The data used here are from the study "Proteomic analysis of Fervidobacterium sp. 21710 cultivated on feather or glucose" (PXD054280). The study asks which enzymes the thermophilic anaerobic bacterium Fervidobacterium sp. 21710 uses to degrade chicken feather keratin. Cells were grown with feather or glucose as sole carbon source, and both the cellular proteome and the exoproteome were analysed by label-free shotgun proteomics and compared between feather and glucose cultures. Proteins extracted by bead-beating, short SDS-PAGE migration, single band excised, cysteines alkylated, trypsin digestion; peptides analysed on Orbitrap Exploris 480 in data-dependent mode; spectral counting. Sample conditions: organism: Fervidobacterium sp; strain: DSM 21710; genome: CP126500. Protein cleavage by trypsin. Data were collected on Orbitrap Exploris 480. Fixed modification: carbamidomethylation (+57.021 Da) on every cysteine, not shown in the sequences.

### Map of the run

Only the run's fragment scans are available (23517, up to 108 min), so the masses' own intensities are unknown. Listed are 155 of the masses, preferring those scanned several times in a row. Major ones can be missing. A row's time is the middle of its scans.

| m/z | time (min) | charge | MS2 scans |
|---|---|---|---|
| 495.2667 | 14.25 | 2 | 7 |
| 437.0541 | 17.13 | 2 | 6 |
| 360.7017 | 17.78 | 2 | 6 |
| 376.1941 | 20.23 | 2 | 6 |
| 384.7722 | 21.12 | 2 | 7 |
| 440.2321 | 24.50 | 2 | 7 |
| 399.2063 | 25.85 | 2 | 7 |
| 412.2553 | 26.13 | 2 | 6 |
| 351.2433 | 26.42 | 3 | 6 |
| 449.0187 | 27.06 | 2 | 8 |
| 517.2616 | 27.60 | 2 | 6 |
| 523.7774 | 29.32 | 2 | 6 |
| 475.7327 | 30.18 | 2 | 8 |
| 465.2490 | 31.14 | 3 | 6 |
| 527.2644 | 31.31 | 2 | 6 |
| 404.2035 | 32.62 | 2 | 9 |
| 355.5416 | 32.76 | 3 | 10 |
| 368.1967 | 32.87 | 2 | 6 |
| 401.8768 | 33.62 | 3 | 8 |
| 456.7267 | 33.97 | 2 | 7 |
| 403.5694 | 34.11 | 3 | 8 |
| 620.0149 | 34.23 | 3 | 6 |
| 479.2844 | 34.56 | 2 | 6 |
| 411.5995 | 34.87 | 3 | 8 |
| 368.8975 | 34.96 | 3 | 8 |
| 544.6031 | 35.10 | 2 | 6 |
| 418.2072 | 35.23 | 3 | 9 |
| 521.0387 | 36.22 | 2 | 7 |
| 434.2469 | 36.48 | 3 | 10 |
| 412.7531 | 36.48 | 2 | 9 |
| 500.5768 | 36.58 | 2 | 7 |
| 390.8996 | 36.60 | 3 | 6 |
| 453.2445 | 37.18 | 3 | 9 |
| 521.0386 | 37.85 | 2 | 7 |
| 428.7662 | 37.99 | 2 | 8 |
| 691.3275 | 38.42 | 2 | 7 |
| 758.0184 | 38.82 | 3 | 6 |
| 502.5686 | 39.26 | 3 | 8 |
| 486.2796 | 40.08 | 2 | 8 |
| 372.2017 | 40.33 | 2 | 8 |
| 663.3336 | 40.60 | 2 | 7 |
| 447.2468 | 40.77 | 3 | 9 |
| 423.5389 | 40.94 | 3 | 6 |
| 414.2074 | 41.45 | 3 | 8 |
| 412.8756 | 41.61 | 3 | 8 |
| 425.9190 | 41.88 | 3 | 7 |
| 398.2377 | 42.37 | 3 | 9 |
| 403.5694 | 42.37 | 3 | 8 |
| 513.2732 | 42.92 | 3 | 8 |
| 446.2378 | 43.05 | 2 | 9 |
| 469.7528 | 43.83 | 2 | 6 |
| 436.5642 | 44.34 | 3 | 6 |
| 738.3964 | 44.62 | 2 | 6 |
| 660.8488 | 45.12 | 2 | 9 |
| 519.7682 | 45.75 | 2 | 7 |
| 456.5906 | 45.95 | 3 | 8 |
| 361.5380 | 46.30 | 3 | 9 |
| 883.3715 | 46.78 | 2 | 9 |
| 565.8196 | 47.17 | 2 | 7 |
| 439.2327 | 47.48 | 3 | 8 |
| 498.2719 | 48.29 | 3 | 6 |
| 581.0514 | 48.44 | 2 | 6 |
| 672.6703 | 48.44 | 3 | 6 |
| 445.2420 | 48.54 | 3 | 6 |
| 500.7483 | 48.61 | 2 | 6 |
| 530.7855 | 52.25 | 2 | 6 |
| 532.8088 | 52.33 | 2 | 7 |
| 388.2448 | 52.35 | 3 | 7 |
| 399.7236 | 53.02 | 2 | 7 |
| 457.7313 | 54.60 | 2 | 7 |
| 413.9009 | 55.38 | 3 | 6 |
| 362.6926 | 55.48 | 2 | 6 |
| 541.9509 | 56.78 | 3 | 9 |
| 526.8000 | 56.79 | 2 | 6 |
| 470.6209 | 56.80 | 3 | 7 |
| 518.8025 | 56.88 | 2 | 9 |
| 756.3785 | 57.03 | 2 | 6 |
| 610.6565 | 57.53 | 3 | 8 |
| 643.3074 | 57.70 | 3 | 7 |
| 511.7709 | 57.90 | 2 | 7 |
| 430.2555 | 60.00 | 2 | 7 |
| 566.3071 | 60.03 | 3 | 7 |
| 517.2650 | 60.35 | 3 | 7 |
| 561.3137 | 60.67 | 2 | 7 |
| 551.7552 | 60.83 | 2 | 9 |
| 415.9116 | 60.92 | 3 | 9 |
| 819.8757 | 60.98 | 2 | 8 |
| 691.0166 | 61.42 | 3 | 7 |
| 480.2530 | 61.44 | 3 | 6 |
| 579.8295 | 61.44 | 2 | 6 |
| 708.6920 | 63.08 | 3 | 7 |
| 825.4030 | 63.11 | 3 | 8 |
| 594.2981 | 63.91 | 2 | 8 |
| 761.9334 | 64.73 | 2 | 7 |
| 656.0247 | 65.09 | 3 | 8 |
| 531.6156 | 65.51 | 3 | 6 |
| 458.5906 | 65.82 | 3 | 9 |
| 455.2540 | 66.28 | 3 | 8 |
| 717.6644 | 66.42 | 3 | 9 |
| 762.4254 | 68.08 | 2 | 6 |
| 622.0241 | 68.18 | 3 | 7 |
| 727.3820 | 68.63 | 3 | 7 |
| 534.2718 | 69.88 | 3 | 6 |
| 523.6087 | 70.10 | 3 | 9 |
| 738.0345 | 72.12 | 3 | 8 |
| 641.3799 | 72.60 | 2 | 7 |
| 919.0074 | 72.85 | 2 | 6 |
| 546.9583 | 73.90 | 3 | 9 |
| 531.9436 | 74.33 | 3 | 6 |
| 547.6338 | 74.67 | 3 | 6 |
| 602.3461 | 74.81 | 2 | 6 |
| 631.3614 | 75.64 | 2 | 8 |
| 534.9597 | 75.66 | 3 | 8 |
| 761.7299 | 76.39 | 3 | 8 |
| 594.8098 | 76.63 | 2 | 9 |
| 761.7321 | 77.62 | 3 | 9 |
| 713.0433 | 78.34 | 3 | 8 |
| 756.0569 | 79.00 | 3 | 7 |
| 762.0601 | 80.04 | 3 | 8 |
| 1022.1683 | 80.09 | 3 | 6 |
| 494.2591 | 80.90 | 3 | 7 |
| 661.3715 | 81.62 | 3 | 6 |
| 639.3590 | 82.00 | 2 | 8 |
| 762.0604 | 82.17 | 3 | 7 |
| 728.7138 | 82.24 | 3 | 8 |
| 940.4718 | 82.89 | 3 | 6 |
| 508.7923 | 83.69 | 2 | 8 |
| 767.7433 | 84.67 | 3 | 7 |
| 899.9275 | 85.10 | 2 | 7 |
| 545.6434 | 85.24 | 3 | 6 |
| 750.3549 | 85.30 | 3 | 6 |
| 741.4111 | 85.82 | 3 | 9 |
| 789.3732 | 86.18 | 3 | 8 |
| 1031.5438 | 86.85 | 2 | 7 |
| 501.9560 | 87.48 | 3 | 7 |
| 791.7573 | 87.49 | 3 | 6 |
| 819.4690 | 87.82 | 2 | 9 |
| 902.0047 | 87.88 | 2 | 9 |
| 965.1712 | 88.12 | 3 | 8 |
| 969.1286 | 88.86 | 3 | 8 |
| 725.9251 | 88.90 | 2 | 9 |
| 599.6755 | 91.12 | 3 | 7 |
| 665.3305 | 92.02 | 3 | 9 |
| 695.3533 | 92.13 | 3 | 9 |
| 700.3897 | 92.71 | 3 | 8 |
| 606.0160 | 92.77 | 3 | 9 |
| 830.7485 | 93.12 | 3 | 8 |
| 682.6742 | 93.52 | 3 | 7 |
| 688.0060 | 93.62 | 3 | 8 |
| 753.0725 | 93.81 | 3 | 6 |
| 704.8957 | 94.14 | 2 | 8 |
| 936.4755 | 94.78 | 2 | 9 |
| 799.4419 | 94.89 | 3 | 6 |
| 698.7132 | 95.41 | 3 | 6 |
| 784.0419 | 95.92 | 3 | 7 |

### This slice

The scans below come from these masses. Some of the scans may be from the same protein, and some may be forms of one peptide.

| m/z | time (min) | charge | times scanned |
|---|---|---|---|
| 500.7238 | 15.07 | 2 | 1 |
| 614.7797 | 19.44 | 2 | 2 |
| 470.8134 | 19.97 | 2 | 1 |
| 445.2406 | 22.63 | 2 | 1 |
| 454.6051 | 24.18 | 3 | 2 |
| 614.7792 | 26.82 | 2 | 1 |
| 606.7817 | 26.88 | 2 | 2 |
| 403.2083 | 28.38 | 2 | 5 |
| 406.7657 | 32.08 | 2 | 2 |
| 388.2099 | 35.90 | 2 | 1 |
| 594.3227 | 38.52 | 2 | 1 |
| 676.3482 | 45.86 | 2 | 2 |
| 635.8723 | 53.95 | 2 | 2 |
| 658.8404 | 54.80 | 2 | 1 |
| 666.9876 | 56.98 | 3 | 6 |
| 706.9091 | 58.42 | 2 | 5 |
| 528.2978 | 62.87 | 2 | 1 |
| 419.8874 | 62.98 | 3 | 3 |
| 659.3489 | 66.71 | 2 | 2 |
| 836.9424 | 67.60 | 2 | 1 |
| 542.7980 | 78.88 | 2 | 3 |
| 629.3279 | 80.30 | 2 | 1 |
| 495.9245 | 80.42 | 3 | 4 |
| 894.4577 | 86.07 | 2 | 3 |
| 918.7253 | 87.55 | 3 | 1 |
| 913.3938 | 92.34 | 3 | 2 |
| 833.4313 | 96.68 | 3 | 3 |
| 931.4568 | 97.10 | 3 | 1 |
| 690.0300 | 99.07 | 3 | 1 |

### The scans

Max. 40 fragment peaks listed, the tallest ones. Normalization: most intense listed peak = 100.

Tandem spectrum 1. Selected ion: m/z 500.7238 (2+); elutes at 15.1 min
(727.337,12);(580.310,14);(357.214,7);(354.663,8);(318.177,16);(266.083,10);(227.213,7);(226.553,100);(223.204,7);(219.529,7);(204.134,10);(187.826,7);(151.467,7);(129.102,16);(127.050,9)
Matched peaks:
204.134 y2 +GK
318.177 y3 +N
580.310 y5 +YV
727.337 y6 +M[+15.9949]
129.102 y1-H2O
Proposed peptides:
#1 GDTM[+15.9949]YVNGK: high, 99%

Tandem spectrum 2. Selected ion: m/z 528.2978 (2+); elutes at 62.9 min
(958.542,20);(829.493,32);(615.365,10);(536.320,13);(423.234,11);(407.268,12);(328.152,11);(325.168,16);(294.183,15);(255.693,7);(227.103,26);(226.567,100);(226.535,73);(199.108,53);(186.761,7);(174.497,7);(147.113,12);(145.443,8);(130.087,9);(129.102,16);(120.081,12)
Matched peaks:
147.113 y1 +K
294.183 y2 +F
407.268 y3 +L
615.365 y5 +AH
829.493 y7 +TL
958.542 y8 +E
227.103 b2 +PE
328.152 b3 +T
325.168 b6²⁺ +LAH
129.102 y1-H2O
130.087 y1-NH3
199.108 a2
120.081 imm F
Proposed peptides:
#1 PETLAHLFK: high, 99%

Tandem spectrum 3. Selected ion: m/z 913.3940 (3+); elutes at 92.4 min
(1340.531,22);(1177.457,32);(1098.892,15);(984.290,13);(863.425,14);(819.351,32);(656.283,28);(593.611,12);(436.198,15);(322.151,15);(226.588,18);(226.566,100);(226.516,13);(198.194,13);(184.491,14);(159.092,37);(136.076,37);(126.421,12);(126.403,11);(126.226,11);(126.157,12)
Matched peaks:
436.198 y3 +TCR
656.283 y5 +GY
819.351 y6 +Y
1177.457 y9 +DNE
1340.531 y10 +Y
136.076 imm Y
159.092 imm W
Proposed peptides:
#1 VMNGNFVTVYSWYDNEYGYTCR: low, 60%

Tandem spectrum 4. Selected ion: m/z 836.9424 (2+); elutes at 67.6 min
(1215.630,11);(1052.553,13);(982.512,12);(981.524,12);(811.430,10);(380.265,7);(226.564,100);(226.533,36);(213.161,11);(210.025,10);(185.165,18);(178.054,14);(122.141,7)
Matched peaks:
811.430 y7
981.524 y9 +GI
1052.553 y10 +A
1215.630 y11 +Y
213.161 b2 +IV
185.165 a2
Proposed peptides:
#1 IVGSTYAGIYDATLTK: fairly high, 90%

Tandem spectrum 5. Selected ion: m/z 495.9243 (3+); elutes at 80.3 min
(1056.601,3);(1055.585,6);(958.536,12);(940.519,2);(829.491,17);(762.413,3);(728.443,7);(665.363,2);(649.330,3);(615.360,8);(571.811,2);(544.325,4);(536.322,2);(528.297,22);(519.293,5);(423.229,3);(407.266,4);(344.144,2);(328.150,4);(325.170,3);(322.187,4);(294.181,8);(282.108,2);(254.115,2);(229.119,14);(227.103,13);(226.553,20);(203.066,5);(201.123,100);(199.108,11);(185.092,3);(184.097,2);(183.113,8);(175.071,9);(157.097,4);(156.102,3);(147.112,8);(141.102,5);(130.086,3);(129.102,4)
Against scan 2, the neutral mass is about 430.17 Da heavier. Recurring here: scan 2's y1, y2, y3, y5, y7 and y8.
Matched peaks:
147.112 y1 +K
294.181 y2 +F
407.266 y3 +L
544.325 y4 +H
615.360 y5 +A
728.443 y6 +L
829.491 y7 +T
958.536 y8 +E
1055.585 y9 +P
528.297 y9²⁺
571.811 y10²⁺ +S
229.119 b2 +DL
344.144 b3 +D
129.102 y1-H2O
130.086 y1-NH3
940.519 y8-H2O
519.293 y9-H2O²⁺
201.123 a2
157.097 internal SP-CO
175.071 internal DS-CO
185.092 internal SP
199.108 internal PE-CO
203.066 internal DS
227.103 internal PE
322.187 internal LAH
328.150 internal PET
649.330 internal PETLAH
Proposed peptides:
#1 DLDSPETLAHLFK: high, 99%

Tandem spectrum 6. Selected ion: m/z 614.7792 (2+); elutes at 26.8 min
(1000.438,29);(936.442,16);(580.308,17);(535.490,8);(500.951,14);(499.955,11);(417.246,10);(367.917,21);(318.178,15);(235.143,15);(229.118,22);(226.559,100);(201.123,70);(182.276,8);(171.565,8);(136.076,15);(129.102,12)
Matched peaks:
318.178 y3 +NGK
417.246 y4 +V
580.308 y5 +Y
1000.438 y9
229.118 b2 +VE
129.102 y1-H2O
936.442 y9-CH4SO
201.123 a2
136.076 imm Y
Proposed peptides:
#1 VEGDTM[+15.9949]YVNGK: fairly high, 90%

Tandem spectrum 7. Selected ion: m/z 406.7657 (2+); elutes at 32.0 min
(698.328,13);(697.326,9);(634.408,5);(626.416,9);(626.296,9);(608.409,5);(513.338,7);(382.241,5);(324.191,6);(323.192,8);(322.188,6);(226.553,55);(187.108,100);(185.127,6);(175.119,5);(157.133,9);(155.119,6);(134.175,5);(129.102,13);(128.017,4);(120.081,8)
Matched peaks:
187.108 y2 +PA
626.416 b6
608.409 b6-H2O
Proposed peptides:
#1 KVIITAPA: very low, 30%

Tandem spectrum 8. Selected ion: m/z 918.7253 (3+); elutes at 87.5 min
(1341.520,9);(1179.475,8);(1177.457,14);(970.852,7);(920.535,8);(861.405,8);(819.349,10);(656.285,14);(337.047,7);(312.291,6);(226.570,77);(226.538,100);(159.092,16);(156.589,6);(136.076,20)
Matched peaks:
656.285 y5
819.349 y6 +Y
1177.457 y9 +DNE
861.405 b8-H2O
136.076 imm Y
159.092 imm W
Proposed peptides:
#1 VM[+15.9949]NGNFVTVYSWYDNEYGYTCR: low, 60%

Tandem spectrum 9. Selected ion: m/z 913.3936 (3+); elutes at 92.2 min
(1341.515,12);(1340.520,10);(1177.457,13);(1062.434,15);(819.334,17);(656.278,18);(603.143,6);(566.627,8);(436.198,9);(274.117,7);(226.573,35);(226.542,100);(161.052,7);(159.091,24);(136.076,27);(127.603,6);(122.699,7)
Matched peaks:
436.198 y3 +TCR
656.278 y5 +GY
819.334 y6 +Y
1062.434 y8 +NE
1177.457 y9 +D
1340.520 y10 +Y
274.117 internal SW
136.076 imm Y
159.091 imm W
1341.515 y10 13C
Proposed peptides:
#1 VMNGNFVTVYSWYDNEYGYTCR: fairly high, 90%

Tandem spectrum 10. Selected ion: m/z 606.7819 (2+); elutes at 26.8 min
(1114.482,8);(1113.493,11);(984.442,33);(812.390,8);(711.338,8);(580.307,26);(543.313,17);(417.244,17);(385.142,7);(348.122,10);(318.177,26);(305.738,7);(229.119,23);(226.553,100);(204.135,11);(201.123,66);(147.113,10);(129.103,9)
Compared with scan 6, the neutral mass is about 15.99 Da lighter. The peaks in common include that scan's b2, y3, y4 and y5. Shifted by that mass: scan 6's y9 to 984.442.
Matched peaks:
147.113 y1 +K
204.135 y2 +G
318.177 y3 +N
417.244 y4 +V
580.307 y5 +Y
711.338 y6 +M
812.390 y7 +T
984.442 y9 +GD
1113.493 y10 +E
229.119 b2 +VE
129.103 y1-H2O
201.123 a2
348.122 internal DTM
Proposed peptides:
#1 VEGDTMYVNGK: high, 99%

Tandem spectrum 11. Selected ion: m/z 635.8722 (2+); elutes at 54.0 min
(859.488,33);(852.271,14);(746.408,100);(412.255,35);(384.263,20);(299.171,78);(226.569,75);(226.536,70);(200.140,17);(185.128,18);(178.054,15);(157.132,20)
Matched peaks:
746.408 y8
859.488 y9 +I
185.128 b2 +AL
299.171 b3 +N
412.255 b4 +I
200.140 y2-H2O
157.132 a2
384.263 a4
Proposed peptides:
#1 ALNIIPTTTGAAK: fairly high, 90%

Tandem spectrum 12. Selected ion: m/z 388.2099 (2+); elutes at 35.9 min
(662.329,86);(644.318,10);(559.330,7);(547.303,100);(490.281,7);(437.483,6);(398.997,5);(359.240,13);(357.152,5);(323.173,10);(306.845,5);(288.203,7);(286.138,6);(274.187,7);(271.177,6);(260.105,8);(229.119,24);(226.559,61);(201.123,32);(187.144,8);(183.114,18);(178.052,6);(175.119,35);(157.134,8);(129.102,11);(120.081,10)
Matched peaks:
175.119 y1 +R
288.203 y2 +L
359.240 y3 +A
490.281 y4 +M
547.303 y5 +G
662.329 y6 +D
229.119 b2 +LD
286.138 b3 +G
271.177 y2-NH3
644.318 y6-H2O
201.123 a2
260.105 internal GMA
Proposed peptides:
#1 LDGMALR: high, 99%

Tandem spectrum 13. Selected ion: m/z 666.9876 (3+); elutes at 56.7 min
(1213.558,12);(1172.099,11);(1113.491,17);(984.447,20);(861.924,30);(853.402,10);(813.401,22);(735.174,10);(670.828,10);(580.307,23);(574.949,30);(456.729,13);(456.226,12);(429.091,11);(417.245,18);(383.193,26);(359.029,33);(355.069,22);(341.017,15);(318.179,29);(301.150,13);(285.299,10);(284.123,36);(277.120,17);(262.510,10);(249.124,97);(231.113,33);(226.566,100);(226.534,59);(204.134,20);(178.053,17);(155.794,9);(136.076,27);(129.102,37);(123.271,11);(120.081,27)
Against scan 10, this peptide measures about 786.39 Da heavier. Shared peaks include scan 10's y2, y3, y4, y5, y9 and y10.
Matched peaks:
204.134 y2 +GK
318.179 y3 +N
417.245 y4 +V
580.307 y5 +Y
984.447 y9
1113.491 y10 +E
670.828 y12²⁺ +KV
813.401 y15²⁺ +GEV
861.924 y16²⁺ +P
574.949 y16³⁺
277.120 b2 +EF
129.102 y1-H2O
301.150 y3-NH3
853.402 y16-NH3²⁺
249.124 a2
284.123 internal PGE
383.193 internal PGEV
120.081 imm F
136.076 imm Y
Proposed peptides:
#1 EFPGEVKVEGDTMYVNGK: high, 99%

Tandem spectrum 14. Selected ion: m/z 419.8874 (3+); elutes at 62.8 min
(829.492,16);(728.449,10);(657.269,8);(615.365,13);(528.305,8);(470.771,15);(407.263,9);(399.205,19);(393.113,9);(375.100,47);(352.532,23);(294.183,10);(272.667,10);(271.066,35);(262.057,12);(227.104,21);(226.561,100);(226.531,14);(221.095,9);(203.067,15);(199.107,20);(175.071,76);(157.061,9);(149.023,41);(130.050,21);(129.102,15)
Against scan 2, the neutral mass is about 202.06 Da heavier. Recurring here: scan 2's y2, y3, y5 and y7.
Matched peaks:
294.183 y2 +FK
407.263 y3 +L
272.667 y4²⁺ +H
615.365 y5 +A
728.449 y6 +L
829.492 y7 +T
528.305 y9²⁺ +PE
203.067 b2 +DS
129.102 y1-H2O
470.771 y8-H2O²⁺
175.071 a2
Proposed peptides:
#1 DSPETLAHLFK: high, 99%

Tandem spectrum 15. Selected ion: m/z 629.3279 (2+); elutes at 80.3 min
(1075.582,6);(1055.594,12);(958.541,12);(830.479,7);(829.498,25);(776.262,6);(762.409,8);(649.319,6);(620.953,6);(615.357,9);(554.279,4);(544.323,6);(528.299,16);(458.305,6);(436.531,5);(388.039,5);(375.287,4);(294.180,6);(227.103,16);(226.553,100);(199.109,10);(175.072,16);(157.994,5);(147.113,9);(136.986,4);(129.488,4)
The same neutral mass as scan 14, at another charge, but 18 min later. The peaks in common include that scan's y2, y5, y7 and y9²⁺.
Matched peaks:
147.113 y1 +K
294.180 y2 +F
544.323 y4 +HL
615.357 y5 +A
829.498 y7 +TL
958.541 y8 +E
1055.594 y9 +P
528.299 y9²⁺
175.072 a2
Proposed peptides:
#1 DSPETLAHLFK: high, 99%

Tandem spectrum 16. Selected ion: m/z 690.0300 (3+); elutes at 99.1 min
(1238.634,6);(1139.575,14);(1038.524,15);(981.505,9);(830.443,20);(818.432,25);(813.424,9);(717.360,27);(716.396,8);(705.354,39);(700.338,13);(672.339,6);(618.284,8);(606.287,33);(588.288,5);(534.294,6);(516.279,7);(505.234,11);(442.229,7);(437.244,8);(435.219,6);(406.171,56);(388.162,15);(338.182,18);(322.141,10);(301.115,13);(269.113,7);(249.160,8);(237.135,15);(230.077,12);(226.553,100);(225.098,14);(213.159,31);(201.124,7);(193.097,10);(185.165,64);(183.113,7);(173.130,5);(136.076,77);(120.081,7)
Matched peaks:
269.113 y2 +SY
406.171 y3 +H
505.234 y4 +V
606.287 y5 +T
705.354 y6 +V
818.432 y7 +L
981.505 y8 +Y
1038.524 y9 +G
1139.575 y10 +T
1238.634 y11 +V
213.159 b2 +VI
442.229 b4 +ND
717.360 b7 +AFG
830.443 b8 +I
388.162 y3-H2O
700.338 b7-NH3
813.424 b8-NH3
185.165 a2
173.130 internal VT-CO
183.113 internal VT-H2O
201.124 internal VT
225.098 internal HS
230.077 internal ND
237.135 internal VH
301.115 internal NDA
322.141 internal TGY
338.182 internal TVH
120.081 imm F
136.076 imm Y
Proposed peptides:
#1 VINDAFGIVTGYLVTVHSY: high, 99%

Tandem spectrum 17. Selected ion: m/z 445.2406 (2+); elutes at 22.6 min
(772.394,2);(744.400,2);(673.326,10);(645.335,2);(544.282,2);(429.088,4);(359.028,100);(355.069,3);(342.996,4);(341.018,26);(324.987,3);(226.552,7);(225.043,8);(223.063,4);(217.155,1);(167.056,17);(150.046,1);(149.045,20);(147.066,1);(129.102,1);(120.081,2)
Matched peaks:
217.155 y2 +VV
544.282 b5
673.326 b6 +E
772.394 b7 +V
645.335 a6
744.400 a7
Proposed peptides:
#1 RNSSVEVV: medium, 70%

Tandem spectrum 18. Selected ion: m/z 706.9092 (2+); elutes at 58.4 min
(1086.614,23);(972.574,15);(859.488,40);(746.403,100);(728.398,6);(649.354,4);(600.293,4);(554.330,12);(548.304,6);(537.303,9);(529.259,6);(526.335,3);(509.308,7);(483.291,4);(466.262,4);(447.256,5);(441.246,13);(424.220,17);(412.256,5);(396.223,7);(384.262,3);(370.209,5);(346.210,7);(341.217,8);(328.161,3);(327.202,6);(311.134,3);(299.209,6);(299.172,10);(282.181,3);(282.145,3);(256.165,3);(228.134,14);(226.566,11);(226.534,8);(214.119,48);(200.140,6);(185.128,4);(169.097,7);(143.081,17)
Relative to scan 11, the neutral mass is about 142.07 Da heavier. Recurring here: that scan's y8 and y9. Shifted by that mass: that scan's b2 to 327.202 (b4 here), b3 to 441.246 (b5 here), b4 to 554.330 (b6 here).
Matched peaks:
346.210 y4
447.256 y5 +T
548.304 y6 +T
649.354 y7 +T
746.403 y8 +P
859.488 y9 +I
972.574 y10 +I
1086.614 y11 +N
143.081 b2 +AA
214.119 b3 +A
327.202 b4 +L
441.246 b5 +N
554.330 b6 +I
200.140 y2-H2O
728.398 y8-H2O
424.220 b5-NH3
537.303 b6-NH3
299.209 a4
526.335 a6
185.128 internal AL
228.134 internal LN
256.165 internal AAL
299.172 internal ALN
341.217 internal LNI
370.209 internal AALN
412.256 internal ALNI
529.259 internal PTTTGA
Proposed peptides:
#1 AAALNIIPTTTGAAK: high, 99%

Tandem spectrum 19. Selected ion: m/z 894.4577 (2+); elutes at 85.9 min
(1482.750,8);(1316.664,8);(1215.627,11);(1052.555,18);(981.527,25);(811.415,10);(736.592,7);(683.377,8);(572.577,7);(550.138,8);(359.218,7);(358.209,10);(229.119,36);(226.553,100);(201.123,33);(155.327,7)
Relative to scan 4, the neutral mass is about 115.03 Da heavier. Shared peaks include that scan's y7, y9, y10 and y11.
Matched peaks:
811.415 y7
981.527 y9 +GI
1052.555 y10 +A
1215.627 y11 +Y
1316.664 y12 +T
229.119 b2 +DI
201.123 a2
Proposed peptides:
#1 DIVGSTYAGIYDATLTK: fairly high, 90%

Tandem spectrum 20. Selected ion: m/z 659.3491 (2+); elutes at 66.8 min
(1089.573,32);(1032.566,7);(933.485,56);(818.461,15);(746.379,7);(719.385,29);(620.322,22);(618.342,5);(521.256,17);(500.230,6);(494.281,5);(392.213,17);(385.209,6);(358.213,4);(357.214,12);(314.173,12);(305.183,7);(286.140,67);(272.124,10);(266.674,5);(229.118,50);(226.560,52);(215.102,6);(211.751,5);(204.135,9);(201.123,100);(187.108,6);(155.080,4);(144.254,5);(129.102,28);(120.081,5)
Matched peaks:
204.135 y2 +GK
305.183 y3 +T
392.213 y4 +S
521.256 y5 +E
620.322 y6 +V
719.385 y7 +V
818.461 y8 +V
933.485 y9 +D
1032.566 y10 +V
1089.573 y11 +G
229.118 b2 +DL
286.140 b3 +G
385.209 b4 +V
500.230 b5 +D
129.102 y1-H2O
187.108 y2-NH3
201.123 a2
357.214 a4
215.102 internal VD
272.124 internal GVD
314.173 internal VDV
Proposed peptides:
#1 DLGVDVVVESTGK: high, 99%

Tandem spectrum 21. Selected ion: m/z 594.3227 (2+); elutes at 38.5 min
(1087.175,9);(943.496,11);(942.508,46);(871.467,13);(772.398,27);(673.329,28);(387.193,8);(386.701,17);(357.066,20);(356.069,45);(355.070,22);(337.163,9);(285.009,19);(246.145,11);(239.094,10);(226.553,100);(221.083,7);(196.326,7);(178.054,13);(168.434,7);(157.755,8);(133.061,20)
Matched peaks:
133.061 y1 +N
246.145 y2 +I
673.329 b6
337.163 b6²⁺
772.398 b7 +V
386.701 b7²⁺
871.467 b8 +V
942.508 b9 +A
Proposed peptides:
#1 RNSSVEVVAIN: high, 99%

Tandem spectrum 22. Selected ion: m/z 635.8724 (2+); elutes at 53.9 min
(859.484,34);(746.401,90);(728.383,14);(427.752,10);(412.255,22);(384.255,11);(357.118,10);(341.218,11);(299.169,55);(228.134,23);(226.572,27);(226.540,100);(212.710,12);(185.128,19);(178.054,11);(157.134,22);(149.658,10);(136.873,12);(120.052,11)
Same precursor as scan 11 and at about the same time. Shared peaks include that scan's b2, b3, b4, y8 and y9.
Matched peaks:
746.401 y8
859.484 y9 +I
185.128 b2 +AL
299.169 b3 +N
412.255 b4 +I
728.383 y8-H2O
157.134 a2
228.134 internal LN
341.218 internal LNI
Proposed peptides:
#1 ALNIIPTTTGAAK: fairly high, 90%

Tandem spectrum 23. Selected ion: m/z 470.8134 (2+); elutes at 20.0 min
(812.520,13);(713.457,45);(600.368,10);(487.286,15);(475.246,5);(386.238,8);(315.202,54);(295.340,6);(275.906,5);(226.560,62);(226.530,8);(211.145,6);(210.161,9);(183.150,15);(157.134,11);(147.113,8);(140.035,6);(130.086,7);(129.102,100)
Matched peaks:
147.113 y1 +K
315.202 y3 +PA
386.238 y4 +A
487.286 y5 +T
600.368 y6 +I
713.457 y7 +I
812.520 y8 +V
129.102 y1-H2O
130.086 y1-NH3
210.161 b2-H2O
211.145 b2-NH3
Proposed peptides:
#1 KVIITAPAK: high, 99%

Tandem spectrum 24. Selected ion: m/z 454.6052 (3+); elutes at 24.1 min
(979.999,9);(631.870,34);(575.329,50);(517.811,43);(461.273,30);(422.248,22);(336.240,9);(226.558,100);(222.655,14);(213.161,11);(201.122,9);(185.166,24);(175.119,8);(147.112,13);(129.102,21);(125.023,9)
Matched peaks:
175.119 y1 +R
222.655 y3²⁺ +LR
461.273 y7²⁺
517.811 y8²⁺ +L
575.329 y9²⁺ +D
631.870 y10²⁺ +L
213.161 b2 +VL
185.166 a2
Proposed peptides:
#1 VLDLPHKDLRR: high, 98%

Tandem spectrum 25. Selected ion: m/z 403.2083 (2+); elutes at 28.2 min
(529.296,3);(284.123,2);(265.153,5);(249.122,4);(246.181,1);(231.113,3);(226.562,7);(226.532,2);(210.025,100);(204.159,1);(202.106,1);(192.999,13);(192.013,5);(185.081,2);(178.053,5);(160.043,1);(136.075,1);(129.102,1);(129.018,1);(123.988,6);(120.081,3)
Matched peaks: no ion series assigned
Proposed peptides: unknown

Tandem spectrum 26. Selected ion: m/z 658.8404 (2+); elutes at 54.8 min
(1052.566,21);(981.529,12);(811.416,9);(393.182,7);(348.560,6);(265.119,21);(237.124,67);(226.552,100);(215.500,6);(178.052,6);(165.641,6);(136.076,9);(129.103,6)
Compared with scan 4, the neutral mass is about 356.20 Da lighter. Recurring here: that scan's y7, y9 and y10.
Matched peaks:
811.416 y7
981.529 y9 +GI
1052.566 y10 +A
265.119 b2 +TY
393.182 b4 +AG
129.103 y1-H2O
237.124 a2
136.076 imm Y
Proposed peptides:
#1 TYAGIYDATLTK: fairly high, 90%

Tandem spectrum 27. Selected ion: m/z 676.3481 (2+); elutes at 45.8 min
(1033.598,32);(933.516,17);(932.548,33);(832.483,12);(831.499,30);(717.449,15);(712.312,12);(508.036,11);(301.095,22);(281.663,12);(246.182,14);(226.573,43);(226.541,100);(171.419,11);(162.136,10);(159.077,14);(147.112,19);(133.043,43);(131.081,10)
Matched peaks:
147.112 y1 +K
246.182 y2 +V
717.449 y7
831.499 y8 +N
932.548 y9 +T
1033.598 y10 +T
159.077 b2 +AS
301.095 b3-H2O
131.081 a2
133.043 imm C(cam)
Proposed peptides:
#1 ASCTTNSIASIVK: high, 99%

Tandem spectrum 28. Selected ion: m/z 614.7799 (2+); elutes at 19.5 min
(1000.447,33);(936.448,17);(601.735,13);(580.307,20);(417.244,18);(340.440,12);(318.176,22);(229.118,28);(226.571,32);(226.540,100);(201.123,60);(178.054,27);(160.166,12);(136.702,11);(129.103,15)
Same precursor as scan 6, but 7 min earlier. The peaks in common include scan 6's b2, y3, y4, y5 and y9.
Matched peaks:
318.176 y3 +NGK
417.244 y4 +V
580.307 y5 +Y
1000.447 y9
229.118 b2 +VE
129.103 y1-H2O
201.123 a2
Proposed peptides:
#1 VEGDTM[+15.9949]YVNGK: fairly high, 90%

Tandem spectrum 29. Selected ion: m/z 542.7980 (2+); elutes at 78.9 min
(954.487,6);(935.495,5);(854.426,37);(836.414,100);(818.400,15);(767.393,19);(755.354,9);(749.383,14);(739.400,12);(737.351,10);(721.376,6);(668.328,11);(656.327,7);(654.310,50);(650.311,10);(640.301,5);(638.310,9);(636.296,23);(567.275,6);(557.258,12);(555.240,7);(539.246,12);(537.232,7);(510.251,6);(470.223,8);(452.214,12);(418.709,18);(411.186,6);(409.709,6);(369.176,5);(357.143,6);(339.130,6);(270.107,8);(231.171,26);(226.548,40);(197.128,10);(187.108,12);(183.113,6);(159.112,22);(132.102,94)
Matched peaks:
132.102 y1 +L
231.171 y2 +V
197.128 b2 +VP
510.251 b5 +TPD
567.275 b6 +G
654.310 b7 +S
767.393 b8 +I
854.426 b9 +S
636.296 b7-H2O
749.383 b8-H2O
836.414 b9-H2O
739.400 a8
159.112 internal SV-CO
187.108 internal SV
270.107 internal PDG
357.143 internal PDGS
411.186 internal PTPD
470.223 internal PDGSI
555.240 internal PTPDGS
557.258 internal PDGSIS
Proposed peptides:
#1 VPTPDGSISVL: high, 98%

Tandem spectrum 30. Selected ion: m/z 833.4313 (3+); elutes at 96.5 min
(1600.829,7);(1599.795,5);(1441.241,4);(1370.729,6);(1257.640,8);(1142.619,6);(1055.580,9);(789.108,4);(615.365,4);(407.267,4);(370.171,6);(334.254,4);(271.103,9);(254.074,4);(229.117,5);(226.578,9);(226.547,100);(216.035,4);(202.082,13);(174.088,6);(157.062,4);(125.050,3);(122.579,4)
Relative to scan 5, the neutral mass is about 1012.52 Da heavier. Recurring here: that scan's y3, y5 and y9.
Matched peaks:
407.267 y3 +LFK
615.365 y5 +AH
1055.580 y9
1142.619 y10 +S
1257.640 y11 +D
1370.729 y12 +L
1599.795 y14 +ND
202.082 b2 +NS
271.103 b3-H2O
370.171 b4-H2O
174.088 a2
Proposed peptides:
#1 NSSVEVVAINDLDSPETLAHLFK: fairly high, 90%

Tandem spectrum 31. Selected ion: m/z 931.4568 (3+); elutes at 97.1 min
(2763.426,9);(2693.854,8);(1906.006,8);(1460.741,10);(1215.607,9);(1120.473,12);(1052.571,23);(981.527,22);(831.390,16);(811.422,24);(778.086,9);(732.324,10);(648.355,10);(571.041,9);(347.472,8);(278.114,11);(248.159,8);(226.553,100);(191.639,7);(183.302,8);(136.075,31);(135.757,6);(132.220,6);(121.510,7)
Compared with scan 19, the neutral mass is about 1004.45 Da heavier. The peaks in common include that scan's y7, y9, y10 and y11.
Matched peaks:
248.159 y2 +TK
648.355 y6
811.422 y7 +Y
981.527 y9 +GI
1052.571 y10 +A
1215.607 y11 +Y
1460.741 y14 +GST
278.114 b2 +YN
732.324 b6
831.390 b7 +V
1120.473 b10 +SSD
136.075 imm Y
Proposed peptides:
#1 YNEDPIVSSDIVGSTYAGIYDATLTK: fairly high, 90%

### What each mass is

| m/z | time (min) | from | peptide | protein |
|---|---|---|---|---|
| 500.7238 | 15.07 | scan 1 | GDTM[+15.9949]YVNGK | gap |
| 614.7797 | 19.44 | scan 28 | VEGDTM[+15.9949]YVNGK | gap |
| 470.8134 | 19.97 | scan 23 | KVIITAPAK | gap |
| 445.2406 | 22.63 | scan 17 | RNSSVEVV (uncertain) | gap, if the peptide is right |
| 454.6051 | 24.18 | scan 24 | VLDLPHKDLRR | gap |
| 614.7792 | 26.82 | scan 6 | VEGDTM[+15.9949]YVNGK | gap |
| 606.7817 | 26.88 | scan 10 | VEGDTMYVNGK | gap |
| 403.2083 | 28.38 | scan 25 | unassigned | - |
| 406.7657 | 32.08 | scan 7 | KVIITAPA (only a guess) | gap, if the peptide is right |
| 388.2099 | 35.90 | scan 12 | LDGMALR | gap |
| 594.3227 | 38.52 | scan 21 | RNSSVEVVAIN | gap |
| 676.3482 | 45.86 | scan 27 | ASCTTNSIASIVK | gap |
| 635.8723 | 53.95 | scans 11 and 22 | ALNIIPTTTGAAK | gap |
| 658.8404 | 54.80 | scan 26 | TYAGIYDATLTK | gap |
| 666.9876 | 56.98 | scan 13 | EFPGEVKVEGDTMYVNGK | gap |
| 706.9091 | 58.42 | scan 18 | AAALNIIPTTTGAAK | gap |
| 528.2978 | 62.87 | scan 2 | PETLAHLFK | gap |
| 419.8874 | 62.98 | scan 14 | DSPETLAHLFK | gap |
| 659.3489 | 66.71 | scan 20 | DLGVDVVVESTGK | gap |
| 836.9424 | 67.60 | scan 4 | IVGSTYAGIYDATLTK | gap |
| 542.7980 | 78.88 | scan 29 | VPTPDGSISVL | gap |
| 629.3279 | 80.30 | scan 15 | DSPETLAHLFK | gap |
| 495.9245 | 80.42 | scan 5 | DLDSPETLAHLFK | gap |
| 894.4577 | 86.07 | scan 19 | DIVGSTYAGIYDATLTK | gap |
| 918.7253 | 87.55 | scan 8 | VM[+15.9949]NGNFVTVYSWYDNEYGYTCR (uncertain) | gap, if the peptide is right |
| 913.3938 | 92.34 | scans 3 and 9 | VMNGNFVTVYSWYDNEYGYTCR | gap |
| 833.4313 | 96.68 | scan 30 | NSSVEVVAINDLDSPETLAHLFK | gap |
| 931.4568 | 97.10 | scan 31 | YNEDPIVSSDIVGSTYAGIYDATLTK | gap |
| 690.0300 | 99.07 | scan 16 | VINDAFGIVTGYLVTVHSY | gap |

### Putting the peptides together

- Scans 1, 2, 4, 5, 6, 9, 10, 11, 12, 13, 14, 15, 16, 18, 19, 20, 21, 22, 23, 24, 26, 27, 28, 29, 30 and 31: 22 peptides of Glyceraldehyde-3-phosphate dehydrogenase (gap, A0A172T344, Fervidobacterium pennivorans). These scans cover residues 22-45, 52-69, 86-98, 115-123, 148-179, 185-195, 198-212, 225-242 and 273-320 of its 332 residues. Scans 3, 7, 8 and 17 may belong here too.